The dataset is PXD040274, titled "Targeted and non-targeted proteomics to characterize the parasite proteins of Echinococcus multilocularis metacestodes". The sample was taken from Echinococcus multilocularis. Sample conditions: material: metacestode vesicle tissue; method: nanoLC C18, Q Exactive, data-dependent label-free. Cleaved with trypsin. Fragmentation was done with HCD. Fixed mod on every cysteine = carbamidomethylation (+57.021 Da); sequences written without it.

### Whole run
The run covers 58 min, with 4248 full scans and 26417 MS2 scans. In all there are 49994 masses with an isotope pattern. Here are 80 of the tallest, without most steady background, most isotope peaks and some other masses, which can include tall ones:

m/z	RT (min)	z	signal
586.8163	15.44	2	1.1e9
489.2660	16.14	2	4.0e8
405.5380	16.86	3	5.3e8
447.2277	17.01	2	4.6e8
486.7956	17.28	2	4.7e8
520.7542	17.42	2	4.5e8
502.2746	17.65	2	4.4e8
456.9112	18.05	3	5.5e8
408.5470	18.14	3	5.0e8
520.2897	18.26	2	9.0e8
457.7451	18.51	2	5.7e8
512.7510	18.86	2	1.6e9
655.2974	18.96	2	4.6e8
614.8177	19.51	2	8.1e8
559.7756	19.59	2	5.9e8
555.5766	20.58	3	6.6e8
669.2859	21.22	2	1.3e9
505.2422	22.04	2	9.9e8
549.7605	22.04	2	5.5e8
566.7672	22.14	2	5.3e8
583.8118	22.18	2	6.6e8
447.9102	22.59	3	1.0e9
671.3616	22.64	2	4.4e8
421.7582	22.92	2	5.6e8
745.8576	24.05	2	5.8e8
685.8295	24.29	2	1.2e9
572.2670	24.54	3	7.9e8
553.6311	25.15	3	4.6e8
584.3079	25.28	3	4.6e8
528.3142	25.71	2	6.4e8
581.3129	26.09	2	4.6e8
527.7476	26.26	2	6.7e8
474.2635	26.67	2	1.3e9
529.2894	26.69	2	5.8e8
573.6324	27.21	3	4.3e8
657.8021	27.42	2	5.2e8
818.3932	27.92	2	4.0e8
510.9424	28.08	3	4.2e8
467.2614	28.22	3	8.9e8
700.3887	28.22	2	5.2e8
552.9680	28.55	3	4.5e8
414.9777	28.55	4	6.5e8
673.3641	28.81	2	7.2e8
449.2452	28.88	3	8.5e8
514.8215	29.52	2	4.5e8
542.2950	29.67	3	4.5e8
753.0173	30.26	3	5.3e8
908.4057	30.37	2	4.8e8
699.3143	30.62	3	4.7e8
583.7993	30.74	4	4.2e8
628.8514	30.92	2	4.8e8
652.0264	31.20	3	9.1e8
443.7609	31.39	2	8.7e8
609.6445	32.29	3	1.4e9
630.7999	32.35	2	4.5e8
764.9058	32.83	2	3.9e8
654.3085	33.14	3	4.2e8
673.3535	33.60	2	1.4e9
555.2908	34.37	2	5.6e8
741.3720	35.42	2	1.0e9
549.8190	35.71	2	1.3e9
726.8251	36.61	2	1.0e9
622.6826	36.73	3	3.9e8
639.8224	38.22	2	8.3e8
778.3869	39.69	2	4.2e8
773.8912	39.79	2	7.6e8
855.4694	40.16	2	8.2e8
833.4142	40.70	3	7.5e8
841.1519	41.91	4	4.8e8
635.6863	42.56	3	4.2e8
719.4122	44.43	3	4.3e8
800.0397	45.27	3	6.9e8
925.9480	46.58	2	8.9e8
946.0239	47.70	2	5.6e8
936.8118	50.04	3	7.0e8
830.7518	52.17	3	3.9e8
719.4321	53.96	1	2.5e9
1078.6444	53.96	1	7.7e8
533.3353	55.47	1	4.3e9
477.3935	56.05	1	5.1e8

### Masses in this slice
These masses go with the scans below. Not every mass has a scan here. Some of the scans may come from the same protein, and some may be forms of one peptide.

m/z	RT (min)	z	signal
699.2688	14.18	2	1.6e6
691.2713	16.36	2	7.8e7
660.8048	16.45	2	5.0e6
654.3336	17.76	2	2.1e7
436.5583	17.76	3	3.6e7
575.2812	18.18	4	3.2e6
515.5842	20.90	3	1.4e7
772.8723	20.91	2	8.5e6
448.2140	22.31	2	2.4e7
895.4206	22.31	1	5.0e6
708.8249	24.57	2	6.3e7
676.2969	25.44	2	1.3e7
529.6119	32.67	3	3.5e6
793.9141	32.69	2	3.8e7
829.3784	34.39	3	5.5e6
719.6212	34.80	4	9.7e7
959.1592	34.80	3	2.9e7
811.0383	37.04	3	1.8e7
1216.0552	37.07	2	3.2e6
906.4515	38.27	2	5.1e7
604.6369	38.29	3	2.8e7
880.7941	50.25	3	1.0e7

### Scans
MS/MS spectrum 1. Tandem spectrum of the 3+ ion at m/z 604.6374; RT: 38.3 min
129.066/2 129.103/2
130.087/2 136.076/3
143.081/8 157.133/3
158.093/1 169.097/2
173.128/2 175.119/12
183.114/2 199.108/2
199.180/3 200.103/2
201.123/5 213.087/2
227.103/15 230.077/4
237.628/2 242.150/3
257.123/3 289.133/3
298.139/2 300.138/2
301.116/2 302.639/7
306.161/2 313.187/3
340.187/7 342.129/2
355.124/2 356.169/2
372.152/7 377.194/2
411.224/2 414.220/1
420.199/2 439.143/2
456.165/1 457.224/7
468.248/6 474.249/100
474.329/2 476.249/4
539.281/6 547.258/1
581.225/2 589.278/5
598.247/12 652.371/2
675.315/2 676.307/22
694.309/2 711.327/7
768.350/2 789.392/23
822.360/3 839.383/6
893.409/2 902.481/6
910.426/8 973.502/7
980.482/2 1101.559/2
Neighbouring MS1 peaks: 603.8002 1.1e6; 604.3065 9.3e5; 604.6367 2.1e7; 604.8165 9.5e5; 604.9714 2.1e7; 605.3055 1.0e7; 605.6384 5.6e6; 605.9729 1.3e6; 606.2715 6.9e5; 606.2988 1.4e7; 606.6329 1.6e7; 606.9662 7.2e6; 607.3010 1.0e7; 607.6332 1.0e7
Proposed peptide: AANDPEIQAILSDPAMR - 0.99
From: Stress-induced-phosphoprotein 1 (EmuJ_000264900, A0A087W2F4)
Labelled peaks: 175.119 = y1 +R, 306.161 = y2 +M, 377.194 = y3 +A, 474.249 = y4 +P, 237.628 = y4(2+), 589.278 = y5 +D, 676.307 = y6 +S, 789.392 = y7 +L, 902.481 = y8 +I, 973.502 = y9 +A, 1101.559 = y10 +Q, 143.081 = b2 +AA, 257.123 = b3 +N, 372.152 = b4 +D, 598.247 = b6 +PE, 711.327 = b7 +I, 839.383 = b8 +Q, 910.426 = b9 +A, 158.093 = y1-17, 289.133 = y2-17, 457.224 = y4-17, 355.124 = b4-17, 581.225 = b6-17, 694.309 = b7-17, 822.360 = b8-17, 893.409 = b9-17, 169.097 = PA internal, 173.128 = LS-28 internal, 183.114 = LS-18 internal, 199.108 = PE-28 internal, 200.103 = QA internal, 201.123 = LS internal, 213.087 = DP internal, 227.103 = PE internal, 230.077 = ND internal, 242.150 = IQ internal, 300.138 = PAM internal, 301.116 = AND internal, 313.187 = IQA internal, 340.187 = PEI internal, 342.129 = DPE internal, 468.248 = PEIQ internal, 539.281 = PEIQA internal

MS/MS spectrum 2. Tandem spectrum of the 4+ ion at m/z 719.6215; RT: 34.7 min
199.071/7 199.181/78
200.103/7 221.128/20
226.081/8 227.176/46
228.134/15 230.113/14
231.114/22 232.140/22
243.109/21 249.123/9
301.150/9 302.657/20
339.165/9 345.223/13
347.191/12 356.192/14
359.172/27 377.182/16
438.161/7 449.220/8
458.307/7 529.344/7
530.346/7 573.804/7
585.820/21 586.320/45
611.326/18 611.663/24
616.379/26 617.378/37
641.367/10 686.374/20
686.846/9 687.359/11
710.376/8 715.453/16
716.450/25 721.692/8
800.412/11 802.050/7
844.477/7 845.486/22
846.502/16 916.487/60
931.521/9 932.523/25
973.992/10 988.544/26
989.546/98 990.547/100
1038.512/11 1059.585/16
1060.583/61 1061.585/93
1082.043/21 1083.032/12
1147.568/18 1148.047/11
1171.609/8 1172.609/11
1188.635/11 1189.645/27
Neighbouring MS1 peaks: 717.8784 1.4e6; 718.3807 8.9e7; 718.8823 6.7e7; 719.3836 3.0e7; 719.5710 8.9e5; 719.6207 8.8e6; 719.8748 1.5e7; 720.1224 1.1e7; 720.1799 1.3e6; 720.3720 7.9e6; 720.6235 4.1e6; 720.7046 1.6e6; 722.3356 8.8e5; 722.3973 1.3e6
Proposed peptide: LILNQMSEDPSALREHLQNPEIAEK - 0.90
From: Stress-induced-phosphoprotein 1 (EmuJ_000264900, A0A087W2F4)
Labelled peaks: 347.191 = y3 +AEK, 686.374 = y6 +PEI, 800.412 = y7 +N, 916.487 = y16(2+), 611.326 = y16(3+), 973.992 = y17(2+) +D, 1082.043 = y19(2+) +SE, 721.692 = y19(3+), 1147.568 = y20(2+) +M, 227.176 = b2 +LI, 1038.512 = b18(2+), 199.181 = a2, 356.192 = LNQ internal, 611.663 = y16(3+) iso1

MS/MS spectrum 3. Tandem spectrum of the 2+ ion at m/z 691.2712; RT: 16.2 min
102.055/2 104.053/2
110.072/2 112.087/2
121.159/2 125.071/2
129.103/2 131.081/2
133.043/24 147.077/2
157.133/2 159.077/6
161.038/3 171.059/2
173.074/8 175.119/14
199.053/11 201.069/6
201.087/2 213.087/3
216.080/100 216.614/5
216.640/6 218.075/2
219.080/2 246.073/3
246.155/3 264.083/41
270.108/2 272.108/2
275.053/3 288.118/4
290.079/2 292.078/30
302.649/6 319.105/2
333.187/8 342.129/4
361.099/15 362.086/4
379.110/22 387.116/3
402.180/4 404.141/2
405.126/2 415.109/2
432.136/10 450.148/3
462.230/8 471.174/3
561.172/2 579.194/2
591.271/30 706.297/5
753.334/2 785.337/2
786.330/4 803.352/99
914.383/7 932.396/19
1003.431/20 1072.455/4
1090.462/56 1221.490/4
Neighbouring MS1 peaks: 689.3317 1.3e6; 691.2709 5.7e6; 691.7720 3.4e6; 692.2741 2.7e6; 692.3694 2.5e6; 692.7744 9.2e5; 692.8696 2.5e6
Proposed peptide: CMSAEPDEESAR - 0.99
From: Stress-induced-phosphoprotein 1 (EmuJ_000264900, A0A087W2F4)
Labelled peaks: 175.119 = y1 +R, 246.155 = y2 +A, 333.187 = y3 +S, 462.230 = y4 +E, 591.271 = y5 +E, 706.297 = y6 +D, 803.352 = y7 +P, 402.180 = y7(2+), 932.396 = y8 +E, 1003.431 = y9 +A, 1090.462 = y10 +S, 292.078 = b2 +CM, 379.110 = b3 +S, 450.148 = b4 +A, 579.194 = b5 +E, 785.337 = y7-18, 786.330 = y7-17, 914.383 = y8-18, 1072.455 = y10-18, 361.099 = b3-18, 432.136 = b4-18, 133.043 = a1, 264.083 = a2, 131.081 = SA-28 internal, 159.077 = SA internal, 201.069 = MS-18 internal, 201.087 = AE internal, 213.087 = PD internal, 219.080 = MS internal, 270.108 = SAE-18 internal, 288.118 = SAE internal, 342.129 = EPD internal, 471.174 = EPDE internal, 102.055 = immonium E, 104.053 = immonium M, 112.087 = immonium R-17

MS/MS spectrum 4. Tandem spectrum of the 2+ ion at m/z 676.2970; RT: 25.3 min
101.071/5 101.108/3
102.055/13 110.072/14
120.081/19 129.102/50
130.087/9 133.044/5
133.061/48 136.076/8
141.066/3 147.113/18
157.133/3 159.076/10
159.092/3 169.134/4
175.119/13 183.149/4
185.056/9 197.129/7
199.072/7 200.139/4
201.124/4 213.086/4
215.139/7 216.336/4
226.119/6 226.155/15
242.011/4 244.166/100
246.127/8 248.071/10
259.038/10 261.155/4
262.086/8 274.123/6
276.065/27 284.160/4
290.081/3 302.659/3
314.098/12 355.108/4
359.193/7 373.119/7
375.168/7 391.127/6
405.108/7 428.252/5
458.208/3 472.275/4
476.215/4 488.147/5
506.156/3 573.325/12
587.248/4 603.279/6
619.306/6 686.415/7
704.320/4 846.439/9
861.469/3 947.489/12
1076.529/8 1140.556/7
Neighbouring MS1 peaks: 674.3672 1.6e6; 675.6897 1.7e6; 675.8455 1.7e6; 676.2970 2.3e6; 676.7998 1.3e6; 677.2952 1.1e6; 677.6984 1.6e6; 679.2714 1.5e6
Proposed peptide: DCETCITLDPK - 0.99
From: Stress-induced-phosphoprotein 1 (EmuJ_000264900, A0A087W2F4)
Labelled peaks: 147.113 = y1 +K, 244.166 = y2 +P, 359.193 = y3 +D, 472.275 = y4 +L, 573.325 = y5 +T, 686.415 = y6 +I, 846.439 = y7 +C, 947.489 = y8 +T, 1076.529 = y9 +E, 276.065 = b2 +DC, 405.108 = b3 +E, 506.156 = b4 +T, 129.102 = y1-18, 130.087 = y1-17, 226.155 = y2-18, 488.147 = b4-18, 248.071 = a2, 373.119 = CET-18 internal, 375.168 = TCI internal, 391.127 = CET internal, 476.215 = TCIT internal, 101.108 = immonium K, 102.055 = immonium E, 133.044 = immonium C(cam)

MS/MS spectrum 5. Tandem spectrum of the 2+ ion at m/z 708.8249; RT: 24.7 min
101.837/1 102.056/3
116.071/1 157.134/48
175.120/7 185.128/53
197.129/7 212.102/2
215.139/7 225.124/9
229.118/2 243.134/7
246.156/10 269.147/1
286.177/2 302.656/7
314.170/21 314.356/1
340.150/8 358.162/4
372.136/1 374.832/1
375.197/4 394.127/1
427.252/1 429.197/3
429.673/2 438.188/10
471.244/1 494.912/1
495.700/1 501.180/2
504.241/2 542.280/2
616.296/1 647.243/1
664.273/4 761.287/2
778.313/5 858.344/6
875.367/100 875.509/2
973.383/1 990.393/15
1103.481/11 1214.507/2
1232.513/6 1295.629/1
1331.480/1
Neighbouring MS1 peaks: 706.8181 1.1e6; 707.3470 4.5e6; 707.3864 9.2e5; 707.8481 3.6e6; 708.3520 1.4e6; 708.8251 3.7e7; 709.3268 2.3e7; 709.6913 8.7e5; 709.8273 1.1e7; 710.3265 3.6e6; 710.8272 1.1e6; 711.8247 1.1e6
Proposed peptide: ALELDPNCEEAR - 0.99
From: Stress-induced-phosphoprotein 1 (EmuJ_000264900, A0A087W2F4)
Labelled peaks: 175.120 = y1 +R, 246.156 = y2 +A, 375.197 = y3 +E, 504.241 = y4 +E, 664.273 = y5 +C, 778.313 = y6 +N, 875.367 = y7 +P, 438.188 = y7(2+), 990.393 = y8 +D, 495.700 = y8(2+), 1103.481 = y9 +L, 1232.513 = y10 +E, 185.128 = b2 +AL, 314.170 = b3 +E, 427.252 = b4 +L, 542.280 = b5 +D, 647.243 = y5-17, 761.287 = y6-17, 858.344 = y7-17, 429.673 = y7-17(2+), 1214.507 = y10-18, 157.134 = a2, 286.177 = a3, 212.102 = PN internal, 215.139 = LE-28 internal, 225.124 = LE-18 internal, 229.118 = LD internal, 243.134 = LE internal, 340.150 = ELD-18 internal, 358.162 = ELD internal, 372.136 = PNC internal, 471.244 = LELD internal, 102.056 = immonium E

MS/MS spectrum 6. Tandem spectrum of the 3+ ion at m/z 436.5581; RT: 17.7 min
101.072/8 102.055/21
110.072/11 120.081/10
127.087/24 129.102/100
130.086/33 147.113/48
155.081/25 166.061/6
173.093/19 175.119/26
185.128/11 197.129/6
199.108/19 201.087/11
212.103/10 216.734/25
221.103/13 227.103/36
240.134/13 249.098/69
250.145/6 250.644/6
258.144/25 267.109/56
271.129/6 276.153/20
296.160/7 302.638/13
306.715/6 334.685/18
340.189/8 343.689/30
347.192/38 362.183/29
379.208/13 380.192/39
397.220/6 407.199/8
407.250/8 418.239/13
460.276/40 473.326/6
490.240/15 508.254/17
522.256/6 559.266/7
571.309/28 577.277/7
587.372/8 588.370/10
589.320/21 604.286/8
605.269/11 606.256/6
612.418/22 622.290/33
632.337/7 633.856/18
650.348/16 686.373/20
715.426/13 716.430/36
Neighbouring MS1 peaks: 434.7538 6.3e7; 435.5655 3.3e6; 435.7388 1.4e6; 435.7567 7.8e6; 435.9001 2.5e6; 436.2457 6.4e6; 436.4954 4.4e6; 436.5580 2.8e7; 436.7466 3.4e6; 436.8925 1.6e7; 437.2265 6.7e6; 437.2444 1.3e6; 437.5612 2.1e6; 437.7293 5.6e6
Proposed peptide: EHLQNPEIAEK - 0.99
From: Stress-induced-phosphoprotein 1 (EmuJ_000264900, A0A087W2F4)
Labelled peaks: 147.113 = y1 +K, 276.153 = y2 +E, 347.192 = y3 +A, 460.276 = y4 +I, 589.320 = y5 +E, 686.373 = y6 +P, 343.689 = y6(2+), 267.109 = b2 +EH, 380.192 = b3 +L, 508.254 = b4 +Q, 622.290 = b5 +N, 129.102 = y1-18, 130.086 = y1-17, 258.144 = y2-18, 571.309 = y5-18, 334.685 = y6-18(2+), 249.098 = b2-18, 362.183 = b3-18, 490.240 = b4-18, 604.286 = b5-18, 605.269 = b5-17, 102.055 = a1, 173.093 = AE-28 internal, 185.128 = IA internal, 199.108 = PE-28 internal, 201.087 = AE internal, 212.103 = NP internal, 227.103 = PE internal, 340.189 = PEI internal, 379.208 = HLQ internal, 101.072 = immonium Q, 110.072 = immonium H

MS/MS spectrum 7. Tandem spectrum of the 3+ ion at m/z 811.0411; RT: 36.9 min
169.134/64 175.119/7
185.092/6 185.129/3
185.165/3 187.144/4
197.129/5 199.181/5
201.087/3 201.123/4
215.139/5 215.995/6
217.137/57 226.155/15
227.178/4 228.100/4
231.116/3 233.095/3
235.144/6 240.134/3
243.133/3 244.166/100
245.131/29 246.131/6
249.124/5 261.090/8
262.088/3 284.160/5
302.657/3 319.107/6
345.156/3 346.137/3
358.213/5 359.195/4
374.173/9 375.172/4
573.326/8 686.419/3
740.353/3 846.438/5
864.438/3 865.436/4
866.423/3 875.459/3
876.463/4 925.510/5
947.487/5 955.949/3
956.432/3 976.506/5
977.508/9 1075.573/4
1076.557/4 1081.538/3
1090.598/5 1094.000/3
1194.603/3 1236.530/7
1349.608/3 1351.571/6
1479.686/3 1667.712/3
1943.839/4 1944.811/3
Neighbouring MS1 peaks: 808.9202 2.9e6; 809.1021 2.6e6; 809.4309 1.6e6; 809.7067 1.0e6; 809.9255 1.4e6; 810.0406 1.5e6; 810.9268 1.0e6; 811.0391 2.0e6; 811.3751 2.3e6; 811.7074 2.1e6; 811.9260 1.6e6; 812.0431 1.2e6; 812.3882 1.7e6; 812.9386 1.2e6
Against scan 4, the neutral mass is about 1079.52 Da heavier. Shared peaks include that scan's y2, y3, y5, y6, y7 and y8.
Proposed peptide: LMEFSCALKDCETCITLDPK - 0.99
From: Stress-induced-phosphoprotein 1 (EmuJ_000264900, A0A087W2F4)
Labelled peaks: 244.166 = y2 +PK, 359.195 = y3 +D, 573.326 = y5 +TL, 686.419 = y6 +I, 846.438 = y7 +C, 947.487 = y8 +T, 1351.571 = y11 +DCE, 1479.686 = y12 +K, 740.353 = y12(2+), 955.949 = y16(2+), 1094.000 = y18(2+) +EF, 245.131 = b2 +LM, 374.173 = b3 +E, 226.155 = y2-18, 217.137 = a2, 185.129 = AL internal, 187.144 = IT-28 internal, 197.129 = IT-18 internal, 215.139 = IT internal, 233.095 = ME-28 internal, 261.090 = ME internal, 262.088 = TC internal, 319.107 = SCA internal, 375.172 = TCI internal

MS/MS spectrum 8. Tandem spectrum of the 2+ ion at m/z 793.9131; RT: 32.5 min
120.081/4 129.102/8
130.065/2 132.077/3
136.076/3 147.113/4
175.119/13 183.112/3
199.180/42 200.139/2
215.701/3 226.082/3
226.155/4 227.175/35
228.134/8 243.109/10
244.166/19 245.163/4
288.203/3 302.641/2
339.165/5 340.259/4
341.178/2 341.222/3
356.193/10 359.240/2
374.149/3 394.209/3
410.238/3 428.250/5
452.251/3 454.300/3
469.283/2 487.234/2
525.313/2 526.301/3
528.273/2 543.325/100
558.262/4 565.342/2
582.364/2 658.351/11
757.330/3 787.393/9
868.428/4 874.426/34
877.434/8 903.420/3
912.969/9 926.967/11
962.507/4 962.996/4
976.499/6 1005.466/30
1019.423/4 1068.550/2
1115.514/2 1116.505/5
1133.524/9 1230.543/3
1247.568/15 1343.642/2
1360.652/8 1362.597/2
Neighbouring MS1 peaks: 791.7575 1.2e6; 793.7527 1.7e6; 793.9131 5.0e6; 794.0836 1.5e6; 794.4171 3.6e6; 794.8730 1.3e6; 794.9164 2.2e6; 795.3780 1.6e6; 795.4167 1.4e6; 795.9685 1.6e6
Proposed peptide: LILNQMSEDPSALR - 0.99
From: Stress-induced-phosphoprotein 1 (EmuJ_000264900, A0A087W2F4)
Labelled peaks: 175.119 = y1 +R, 288.203 = y2 +L, 359.240 = y3 +A, 543.325 = y5 +PS, 658.351 = y6 +D, 787.393 = y7 +E, 874.426 = y8 +S, 1005.466 = y9 +M, 1133.524 = y10 +Q, 1247.568 = y11 +N, 1360.652 = y12 +L, 227.175 = b2 +LI, 340.259 = b3 +L, 454.300 = b4 +N, 582.364 = b5 +Q, 525.313 = y5-18, 526.301 = y5-17, 1115.514 = y10-18, 1116.505 = y10-17, 558.262 = y10-18(2+), 1230.543 = y11-17, 199.180 = a2, 200.139 = LN-28 internal, 228.134 = LN internal, 243.109 = NQ internal, 356.193 = LNQ internal, 374.149 = NQM internal, 487.234 = LNQM internal

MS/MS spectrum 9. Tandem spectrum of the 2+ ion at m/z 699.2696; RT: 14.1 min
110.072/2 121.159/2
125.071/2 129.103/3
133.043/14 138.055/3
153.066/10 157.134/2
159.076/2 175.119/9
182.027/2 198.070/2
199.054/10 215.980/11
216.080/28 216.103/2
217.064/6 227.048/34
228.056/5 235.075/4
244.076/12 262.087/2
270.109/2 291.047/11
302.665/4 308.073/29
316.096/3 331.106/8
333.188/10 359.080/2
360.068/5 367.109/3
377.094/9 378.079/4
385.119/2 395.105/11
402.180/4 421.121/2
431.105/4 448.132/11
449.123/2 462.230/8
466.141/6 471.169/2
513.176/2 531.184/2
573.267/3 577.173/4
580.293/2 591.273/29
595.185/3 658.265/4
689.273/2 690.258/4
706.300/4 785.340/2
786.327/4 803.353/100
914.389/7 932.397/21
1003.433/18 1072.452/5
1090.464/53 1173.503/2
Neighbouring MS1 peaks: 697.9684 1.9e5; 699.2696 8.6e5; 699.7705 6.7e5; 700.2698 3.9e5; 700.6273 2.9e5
Against scan 3, the neutral mass is about 16.00 Da heavier. Shared peaks include scan 3's y4, y5, y6, y7, y7(2+), y8, y9 and y10. Shifted by that mass: that scan's b2 to 308.073, b3 to 395.105, b4 to 466.141, b5 to 595.185.
Proposed peptide: CM(ox)SAEPDEESAR - 0.99
From: Stress-induced-phosphoprotein 1 (EmuJ_000264900, A0A087W2F4)
Labelled peaks: 175.119 = y1 +R, 333.188 = y3 +SA, 462.230 = y4 +E, 591.273 = y5 +E, 706.300 = y6 +D, 803.353 = y7 +P, 402.180 = y7(2+), 932.397 = y8 +E, 1003.433 = y9 +A, 1090.464 = y10 +S, 308.073 = b2 +CM(ox), 395.105 = b3 +S, 466.141 = b4 +A, 595.185 = b5 +E, 573.267 = y5-18, 689.273 = y6-17, 785.340 = y7-18, 786.327 = y7-17, 914.389 = y8-18, 1072.452 = y10-18, 1173.503 = y11-64, 244.076 = b2-64, 331.106 = b3-64, 377.094 = b3-18, 448.132 = b4-18, 531.184 = b5-64, 577.173 = b5-18, 133.043 = a1, 367.109 = a3, 690.258 = precursor-18(2+), 159.076 = SA internal, 217.064 = M(ox)S-18 internal, 235.075 = M(ox)S internal, 471.169 = EPDE internal

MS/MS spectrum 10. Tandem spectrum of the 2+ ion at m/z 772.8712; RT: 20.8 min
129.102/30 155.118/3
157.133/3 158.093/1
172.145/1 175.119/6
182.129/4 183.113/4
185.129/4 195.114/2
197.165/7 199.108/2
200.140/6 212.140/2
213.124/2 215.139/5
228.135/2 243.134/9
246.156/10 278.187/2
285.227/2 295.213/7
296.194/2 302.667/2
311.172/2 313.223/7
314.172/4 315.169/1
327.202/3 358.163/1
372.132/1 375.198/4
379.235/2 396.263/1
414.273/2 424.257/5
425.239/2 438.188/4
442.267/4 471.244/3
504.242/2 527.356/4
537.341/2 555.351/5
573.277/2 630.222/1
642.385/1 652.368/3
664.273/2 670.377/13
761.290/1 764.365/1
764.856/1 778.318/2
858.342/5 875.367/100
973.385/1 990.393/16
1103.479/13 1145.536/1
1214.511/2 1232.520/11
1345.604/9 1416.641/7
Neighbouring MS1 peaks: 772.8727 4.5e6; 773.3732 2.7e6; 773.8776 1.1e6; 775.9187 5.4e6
Against scan 5, the neutral mass is about 128.09 Da heavier. Shared peaks include scan 5's y4, y5, y6, y7, y7(2+), y8, y9 and y10. Moved by the same mass: scan 5's b2 to 313.223 (b3 here), b3 to 442.267 (b4 here), b4 to 555.351 (b5 here), b5 to 670.377 (b6 here).
Proposed peptide: KALELDPNCEEAR - 0.99
From: Stress-induced-phosphoprotein 1 (EmuJ_000264900, A0A087W2F4)
Labelled peaks: 175.119 = y1 +R, 246.156 = y2 +A, 375.198 = y3 +E, 504.242 = y4 +E, 664.273 = y5 +C, 778.318 = y6 +N, 875.367 = y7 +P, 438.188 = y7(2+), 990.393 = y8 +D, 1103.479 = y9 +L, 1232.520 = y10 +E, 1345.604 = y11 +L, 1416.641 = y12 +A, 200.140 = b2 +KA, 313.223 = b3 +L, 442.267 = b4 +E, 555.351 = b5 +L, 670.377 = b6 +D, 158.093 = y1-17, 761.290 = y6-17, 858.342 = y7-17, 1214.511 = y10-18, 182.129 = b2-18, 183.113 = b2-17, 295.213 = b3-18, 296.194 = b3-17, 424.257 = b4-18, 425.239 = b4-17, 537.341 = b5-18, 652.368 = b6-18, 172.145 = a2, 285.227 = a3, 414.273 = a4, 527.356 = a5, 642.385 = a6, 764.365 = precursor-17(2+), 157.133 = AL-28 internal, 185.129 = AL internal, 215.139 = LE-28 internal, 243.134 = LE internal, 314.172 = ALE internal, 358.163 = ELD internal, 372.132 = PNC internal, 471.244 = LELD internal, 630.222 = PNCEE internal

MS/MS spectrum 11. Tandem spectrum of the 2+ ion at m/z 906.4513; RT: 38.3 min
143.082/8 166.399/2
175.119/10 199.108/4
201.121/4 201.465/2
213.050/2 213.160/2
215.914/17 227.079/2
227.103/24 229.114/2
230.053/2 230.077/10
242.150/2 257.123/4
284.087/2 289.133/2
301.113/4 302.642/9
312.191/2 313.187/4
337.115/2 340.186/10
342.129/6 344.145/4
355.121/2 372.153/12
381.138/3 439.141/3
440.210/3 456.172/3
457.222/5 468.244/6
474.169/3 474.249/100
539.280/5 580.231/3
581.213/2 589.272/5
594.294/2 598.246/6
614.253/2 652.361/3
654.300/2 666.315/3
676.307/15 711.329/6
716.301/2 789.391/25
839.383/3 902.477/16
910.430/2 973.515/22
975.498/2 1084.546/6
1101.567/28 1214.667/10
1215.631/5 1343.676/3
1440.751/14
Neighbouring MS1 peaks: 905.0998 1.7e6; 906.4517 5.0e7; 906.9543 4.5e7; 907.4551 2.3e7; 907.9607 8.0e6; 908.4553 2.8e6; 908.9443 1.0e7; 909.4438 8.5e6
The same neutral mass as scan 1, at another charge and at about the same time. Recurring here: that scan's y1, y4, y5, y6, y7, y8, y9 and y10.
Proposed peptide: AANDPEIQAILSDPAMR - 0.99
From: Stress-induced-phosphoprotein 1 (EmuJ_000264900, A0A087W2F4)
Labelled peaks: 175.119 = y1 +R, 474.249 = y4 +PAM, 589.272 = y5 +D, 676.307 = y6 +S, 789.391 = y7 +L, 902.477 = y8 +I, 973.515 = y9 +A, 1101.567 = y10 +Q, 1214.667 = y11 +I, 1440.751 = y13 +PE, 143.082 = b2 +AA, 257.123 = b3 +N, 372.153 = b4 +D, 598.246 = b6 +PE, 711.329 = b7 +I, 839.383 = b8 +Q, 910.430 = b9 +A, 289.133 = y2-17, 457.222 = y4-17, 1084.546 = y10-17, 355.121 = b4-17, 580.231 = b6-18, 581.213 = b6-17, 199.108 = PE-28 internal, 201.121 = LS internal, 227.103 = PE internal, 230.077 = ND internal, 242.150 = IQ internal, 301.113 = AND internal, 313.187 = IQA internal, 340.186 = PEI internal, 342.129 = DPE internal, 456.172 = NDPE internal, 468.244 = PEIQ internal, 539.280 = PEIQA internal, 652.361 = PEIQAI internal

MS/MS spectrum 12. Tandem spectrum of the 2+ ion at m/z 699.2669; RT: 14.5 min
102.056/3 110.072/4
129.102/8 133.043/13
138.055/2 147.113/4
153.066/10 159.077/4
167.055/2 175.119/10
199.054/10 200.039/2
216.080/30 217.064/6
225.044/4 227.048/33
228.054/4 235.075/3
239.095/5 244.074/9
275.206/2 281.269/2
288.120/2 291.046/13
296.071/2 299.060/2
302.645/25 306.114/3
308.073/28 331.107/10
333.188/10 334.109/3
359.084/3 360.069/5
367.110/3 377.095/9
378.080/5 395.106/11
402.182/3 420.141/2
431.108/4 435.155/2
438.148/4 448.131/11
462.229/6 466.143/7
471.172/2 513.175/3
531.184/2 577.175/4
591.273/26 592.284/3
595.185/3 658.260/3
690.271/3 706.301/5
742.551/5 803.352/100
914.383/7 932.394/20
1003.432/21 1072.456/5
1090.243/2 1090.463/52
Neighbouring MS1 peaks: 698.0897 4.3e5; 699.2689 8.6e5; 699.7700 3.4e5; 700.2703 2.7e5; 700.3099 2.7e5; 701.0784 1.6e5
Same precursor as scan 9 and at about the same time. Shared peaks include scan 9's y4, y5, y6, y7, y7(2+), y8, y9 and y10.
Proposed peptide: CM(ox)SAEPDEESAR - 0.99
From: Stress-induced-phosphoprotein 1 (EmuJ_000264900, A0A087W2F4)
Labelled peaks: 175.119 = y1 +R, 333.188 = y3 +SA, 462.229 = y4 +E, 591.273 = y5 +E, 706.301 = y6 +D, 803.352 = y7 +P, 402.182 = y7(2+), 932.394 = y8 +E, 1003.432 = y9 +A, 1090.463 = y10 +S, 308.073 = b2 +CM(ox), 395.106 = b3 +S, 466.143 = b4 +A, 595.185 = b5 +E, 914.383 = y8-18, 1072.456 = y10-18, 244.074 = b2-64, 331.107 = b3-64, 377.095 = b3-18, 448.131 = b4-18, 531.184 = b5-64, 577.175 = b5-18, 133.043 = a1, 367.110 = a3, 438.148 = a4, 159.077 = SA internal, 217.064 = M(ox)S-18 internal, 235.075 = M(ox)S internal, 288.120 = SAE internal, 306.114 = M(ox)SA internal, 435.155 = M(ox)SAE internal, 471.172 = EPDE internal, 102.056 = immonium E

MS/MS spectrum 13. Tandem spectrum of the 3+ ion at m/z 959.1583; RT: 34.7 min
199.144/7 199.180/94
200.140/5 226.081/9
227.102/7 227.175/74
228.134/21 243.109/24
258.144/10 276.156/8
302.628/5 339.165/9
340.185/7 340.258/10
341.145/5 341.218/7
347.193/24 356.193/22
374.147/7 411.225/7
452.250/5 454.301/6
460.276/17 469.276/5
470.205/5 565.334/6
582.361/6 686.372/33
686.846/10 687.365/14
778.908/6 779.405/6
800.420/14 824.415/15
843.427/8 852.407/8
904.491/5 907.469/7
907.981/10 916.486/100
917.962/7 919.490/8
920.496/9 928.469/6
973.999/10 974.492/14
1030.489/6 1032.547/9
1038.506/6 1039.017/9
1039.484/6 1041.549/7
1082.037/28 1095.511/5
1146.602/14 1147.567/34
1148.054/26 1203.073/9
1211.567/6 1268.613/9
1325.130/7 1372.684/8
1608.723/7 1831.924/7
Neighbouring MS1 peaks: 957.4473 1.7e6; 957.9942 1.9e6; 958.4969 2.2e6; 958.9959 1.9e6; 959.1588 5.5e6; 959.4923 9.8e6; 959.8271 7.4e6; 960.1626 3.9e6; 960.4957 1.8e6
Same neutral mass as scan 2, at another charge and at about the same time. Recurring here: scan 2's b2, y3, y6, y16(2+), y17(2+), y19(2+) and y20(2+).
Proposed peptide: LILNQMSEDPSALREHLQNPEIAEK - 0.99
From: Stress-induced-phosphoprotein 1 (EmuJ_000264900, A0A087W2F4)
Labelled peaks: 276.156 = y2 +EK, 347.193 = y3 +A, 460.276 = y4 +I, 686.372 = y6 +PE, 928.469 = y8 +QN, 1041.549 = y9 +L, 916.486 = y16(2+), 973.999 = y17(2+) +D, 1038.506 = y18(2+) +E, 1082.037 = y19(2+) +S, 1147.567 = y20(2+) +M, 1211.567 = y21(2+) +Q, 1268.613 = y22(2+) +N, 1325.130 = y23(2+) +L, 227.175 = b2 +LI, 340.258 = b3 +L, 454.301 = b4 +N, 582.361 = b5 +Q, 800.420 = b7 +MS, 917.962 = b16(2+), 974.492 = b17(2+) +L, 258.144 = y2-18, 907.469 = y16-18(2+), 907.981 = y16-17(2+), 1203.073 = y21-17(2+), 1372.684 = y24-18(2+), 565.334 = b5-17, 199.180 = a2, 200.140 = LN-28 internal, 227.102 = PE internal, 228.134 = LN internal, 243.109 = NQ internal, 340.185 = PEI internal, 341.145 = NPE internal, 341.218 = ILN internal, 356.193 = LNQ internal, 374.147 = NQM internal, 411.225 = PEIA internal, 469.276 = ILNQ internal

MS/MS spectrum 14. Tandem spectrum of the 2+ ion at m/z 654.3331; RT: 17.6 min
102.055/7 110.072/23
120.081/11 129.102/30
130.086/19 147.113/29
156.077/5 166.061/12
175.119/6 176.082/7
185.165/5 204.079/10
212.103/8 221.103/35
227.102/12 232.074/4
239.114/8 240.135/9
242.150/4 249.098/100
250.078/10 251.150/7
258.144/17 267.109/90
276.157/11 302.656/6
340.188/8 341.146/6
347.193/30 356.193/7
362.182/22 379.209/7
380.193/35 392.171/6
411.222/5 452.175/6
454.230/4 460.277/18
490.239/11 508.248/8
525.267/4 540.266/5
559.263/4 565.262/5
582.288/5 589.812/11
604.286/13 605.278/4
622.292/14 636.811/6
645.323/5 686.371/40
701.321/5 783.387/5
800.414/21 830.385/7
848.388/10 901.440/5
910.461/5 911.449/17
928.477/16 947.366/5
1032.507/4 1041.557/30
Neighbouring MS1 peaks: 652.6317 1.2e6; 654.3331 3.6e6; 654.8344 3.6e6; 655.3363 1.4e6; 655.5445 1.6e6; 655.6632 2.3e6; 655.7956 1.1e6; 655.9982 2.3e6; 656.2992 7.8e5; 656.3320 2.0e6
Same neutral mass as scan 6, at another charge and at about the same time. Recurring here: that scan's b3, b4, b5, y1, y2, y3, y4 and y6.
Proposed peptide: EHLQNPEIAEK - 0.99
From: Stress-induced-phosphoprotein 1 (EmuJ_000264900, A0A087W2F4)
Labelled peaks: 147.113 = y1 +K, 276.157 = y2 +E, 347.193 = y3 +A, 460.277 = y4 +I, 686.371 = y6 +PE, 800.414 = y7 +N, 928.477 = y8 +Q, 1041.557 = y9 +L, 589.812 = y10(2+) +H, 267.109 = b2 +EH, 380.193 = b3 +L, 508.248 = b4 +Q, 622.292 = b5 +N, 848.388 = b7 +PE, 1032.507 = b9 +IA, 129.102 = y1-18, 130.086 = y1-17, 258.144 = y2-18, 783.387 = y7-17, 910.461 = y8-18, 911.449 = y8-17, 249.098 = b2-18, 362.182 = b3-18, 490.239 = b4-18, 604.286 = b5-18, 830.385 = b7-18, 102.055 = a1, 239.114 = a2, 645.323 = precursor-18(2+), 212.103 = NP internal, 227.102 = PE internal, 242.150 = LQ internal, 251.150 = HL internal, 340.188 = PEI internal, 341.146 = NPE internal, 356.193 = LQN internal, 379.209 = HLQ internal, 411.222 = PEIA internal, 454.230 = NPEI internal, 540.266 = PEIAE internal, 110.072 = immonium H

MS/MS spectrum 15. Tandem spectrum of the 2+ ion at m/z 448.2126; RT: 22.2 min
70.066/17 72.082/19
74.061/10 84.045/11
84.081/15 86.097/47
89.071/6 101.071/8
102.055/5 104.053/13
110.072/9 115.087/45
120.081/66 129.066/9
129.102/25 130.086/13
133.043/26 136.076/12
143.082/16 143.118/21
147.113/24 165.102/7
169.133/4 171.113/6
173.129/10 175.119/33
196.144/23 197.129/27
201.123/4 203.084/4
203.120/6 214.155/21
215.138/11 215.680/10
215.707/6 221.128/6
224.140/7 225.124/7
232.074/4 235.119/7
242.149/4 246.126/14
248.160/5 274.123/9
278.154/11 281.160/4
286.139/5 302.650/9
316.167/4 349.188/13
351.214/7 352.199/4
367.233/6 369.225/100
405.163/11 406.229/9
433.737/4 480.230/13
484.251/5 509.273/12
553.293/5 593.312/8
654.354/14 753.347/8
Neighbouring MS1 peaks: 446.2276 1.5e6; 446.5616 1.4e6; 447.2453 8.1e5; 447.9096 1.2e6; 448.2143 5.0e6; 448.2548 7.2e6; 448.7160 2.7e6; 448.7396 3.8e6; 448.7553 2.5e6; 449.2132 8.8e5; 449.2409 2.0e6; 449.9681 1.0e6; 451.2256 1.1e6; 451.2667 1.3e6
Proposed peptide: AACLMAMK - 0.99
From: Stress-induced-phosphoprotein 1 (EmuJ_000264900, A0A087W2F4)
Labelled peaks: 147.113 = y1 +K, 278.154 = y2 +M, 349.188 = y3 +A, 480.230 = y4 +M, 593.312 = y5 +L, 753.347 = y6 +C, 143.082 = b2 +AA, 129.102 = y1-18, 130.086 = y1-17, 115.087 = a2, 316.167 = LMA internal, 405.163 = CLM internal, 84.081 = immonium K-17, 86.097 = immonium L/I, 104.053 = immonium M, 133.043 = immonium C(cam)

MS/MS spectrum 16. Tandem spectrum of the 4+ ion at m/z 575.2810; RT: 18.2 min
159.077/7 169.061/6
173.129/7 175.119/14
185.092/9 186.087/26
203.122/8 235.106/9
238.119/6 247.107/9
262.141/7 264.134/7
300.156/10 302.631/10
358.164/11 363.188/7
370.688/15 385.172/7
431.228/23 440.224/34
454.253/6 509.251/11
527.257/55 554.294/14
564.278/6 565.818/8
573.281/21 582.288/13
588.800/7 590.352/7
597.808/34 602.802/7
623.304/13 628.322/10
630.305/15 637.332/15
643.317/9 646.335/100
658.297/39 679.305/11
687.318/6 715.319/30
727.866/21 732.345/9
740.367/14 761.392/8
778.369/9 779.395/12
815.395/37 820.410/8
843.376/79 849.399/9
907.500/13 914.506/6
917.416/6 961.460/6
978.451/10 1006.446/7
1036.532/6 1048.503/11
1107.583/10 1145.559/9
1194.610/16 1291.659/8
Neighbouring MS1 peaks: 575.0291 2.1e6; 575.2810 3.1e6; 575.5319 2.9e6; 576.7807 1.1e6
Proposed peptide: no peptide assigned

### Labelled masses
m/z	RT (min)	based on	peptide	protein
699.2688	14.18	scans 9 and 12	CM(ox)SAEPDEESAR	Stress-induced-phosphoprotein 1 (A0A087W2F4)
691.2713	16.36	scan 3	CMSAEPDEESAR	Stress-induced-phosphoprotein 1 (A0A087W2F4)
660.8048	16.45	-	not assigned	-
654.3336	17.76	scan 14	EHLQNPEIAEK	Stress-induced-phosphoprotein 1 (A0A087W2F4)
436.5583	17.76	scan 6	EHLQNPEIAEK	Stress-induced-phosphoprotein 1 (A0A087W2F4)
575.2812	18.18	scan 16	not assigned	-
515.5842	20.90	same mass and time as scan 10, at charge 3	KALELDPNCEEAR	Stress-induced-phosphoprotein 1 (A0A087W2F4)
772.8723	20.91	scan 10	KALELDPNCEEAR	Stress-induced-phosphoprotein 1 (A0A087W2F4)
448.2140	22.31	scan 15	AACLMAMK	Stress-induced-phosphoprotein 1 (A0A087W2F4)
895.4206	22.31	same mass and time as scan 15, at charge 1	AACLMAMK	Stress-induced-phosphoprotein 1 (A0A087W2F4)
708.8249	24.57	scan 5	ALELDPNCEEAR	Stress-induced-phosphoprotein 1 (A0A087W2F4)
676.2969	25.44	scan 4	DCETCITLDPK	Stress-induced-phosphoprotein 1 (A0A087W2F4)
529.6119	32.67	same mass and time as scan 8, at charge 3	LILNQMSEDPSALR	Stress-induced-phosphoprotein 1 (A0A087W2F4)
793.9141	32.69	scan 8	LILNQMSEDPSALR	Stress-induced-phosphoprotein 1 (A0A087W2F4)
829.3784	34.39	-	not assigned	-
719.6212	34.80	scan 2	LILNQMSEDPSALREHLQNPEIAEK	Stress-induced-phosphoprotein 1 (A0A087W2F4)
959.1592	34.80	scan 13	LILNQMSEDPSALREHLQNPEIAEK	Stress-induced-phosphoprotein 1 (A0A087W2F4)
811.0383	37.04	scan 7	LMEFSCALKDCETCITLDPK	Stress-induced-phosphoprotein 1 (A0A087W2F4)
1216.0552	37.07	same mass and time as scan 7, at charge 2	LMEFSCALKDCETCITLDPK	Stress-induced-phosphoprotein 1 (A0A087W2F4)
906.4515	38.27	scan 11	AANDPEIQAILSDPAMR	Stress-induced-phosphoprotein 1 (A0A087W2F4)
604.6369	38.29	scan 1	AANDPEIQAILSDPAMR	Stress-induced-phosphoprotein 1 (A0A087W2F4)
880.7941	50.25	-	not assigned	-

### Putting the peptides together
- Scans 1, 2, 3, 4, 5, 6, 7, 8, 9, 10, 11, 12, 13, 14 and 15: 10 peptides of Stress-induced-phosphoprotein 1 (EmuJ_000264900, A0A087W2F4). These scans cover residues 436-455, 464-471, 482-494, 500-511 and 514-555 of its 568 residues.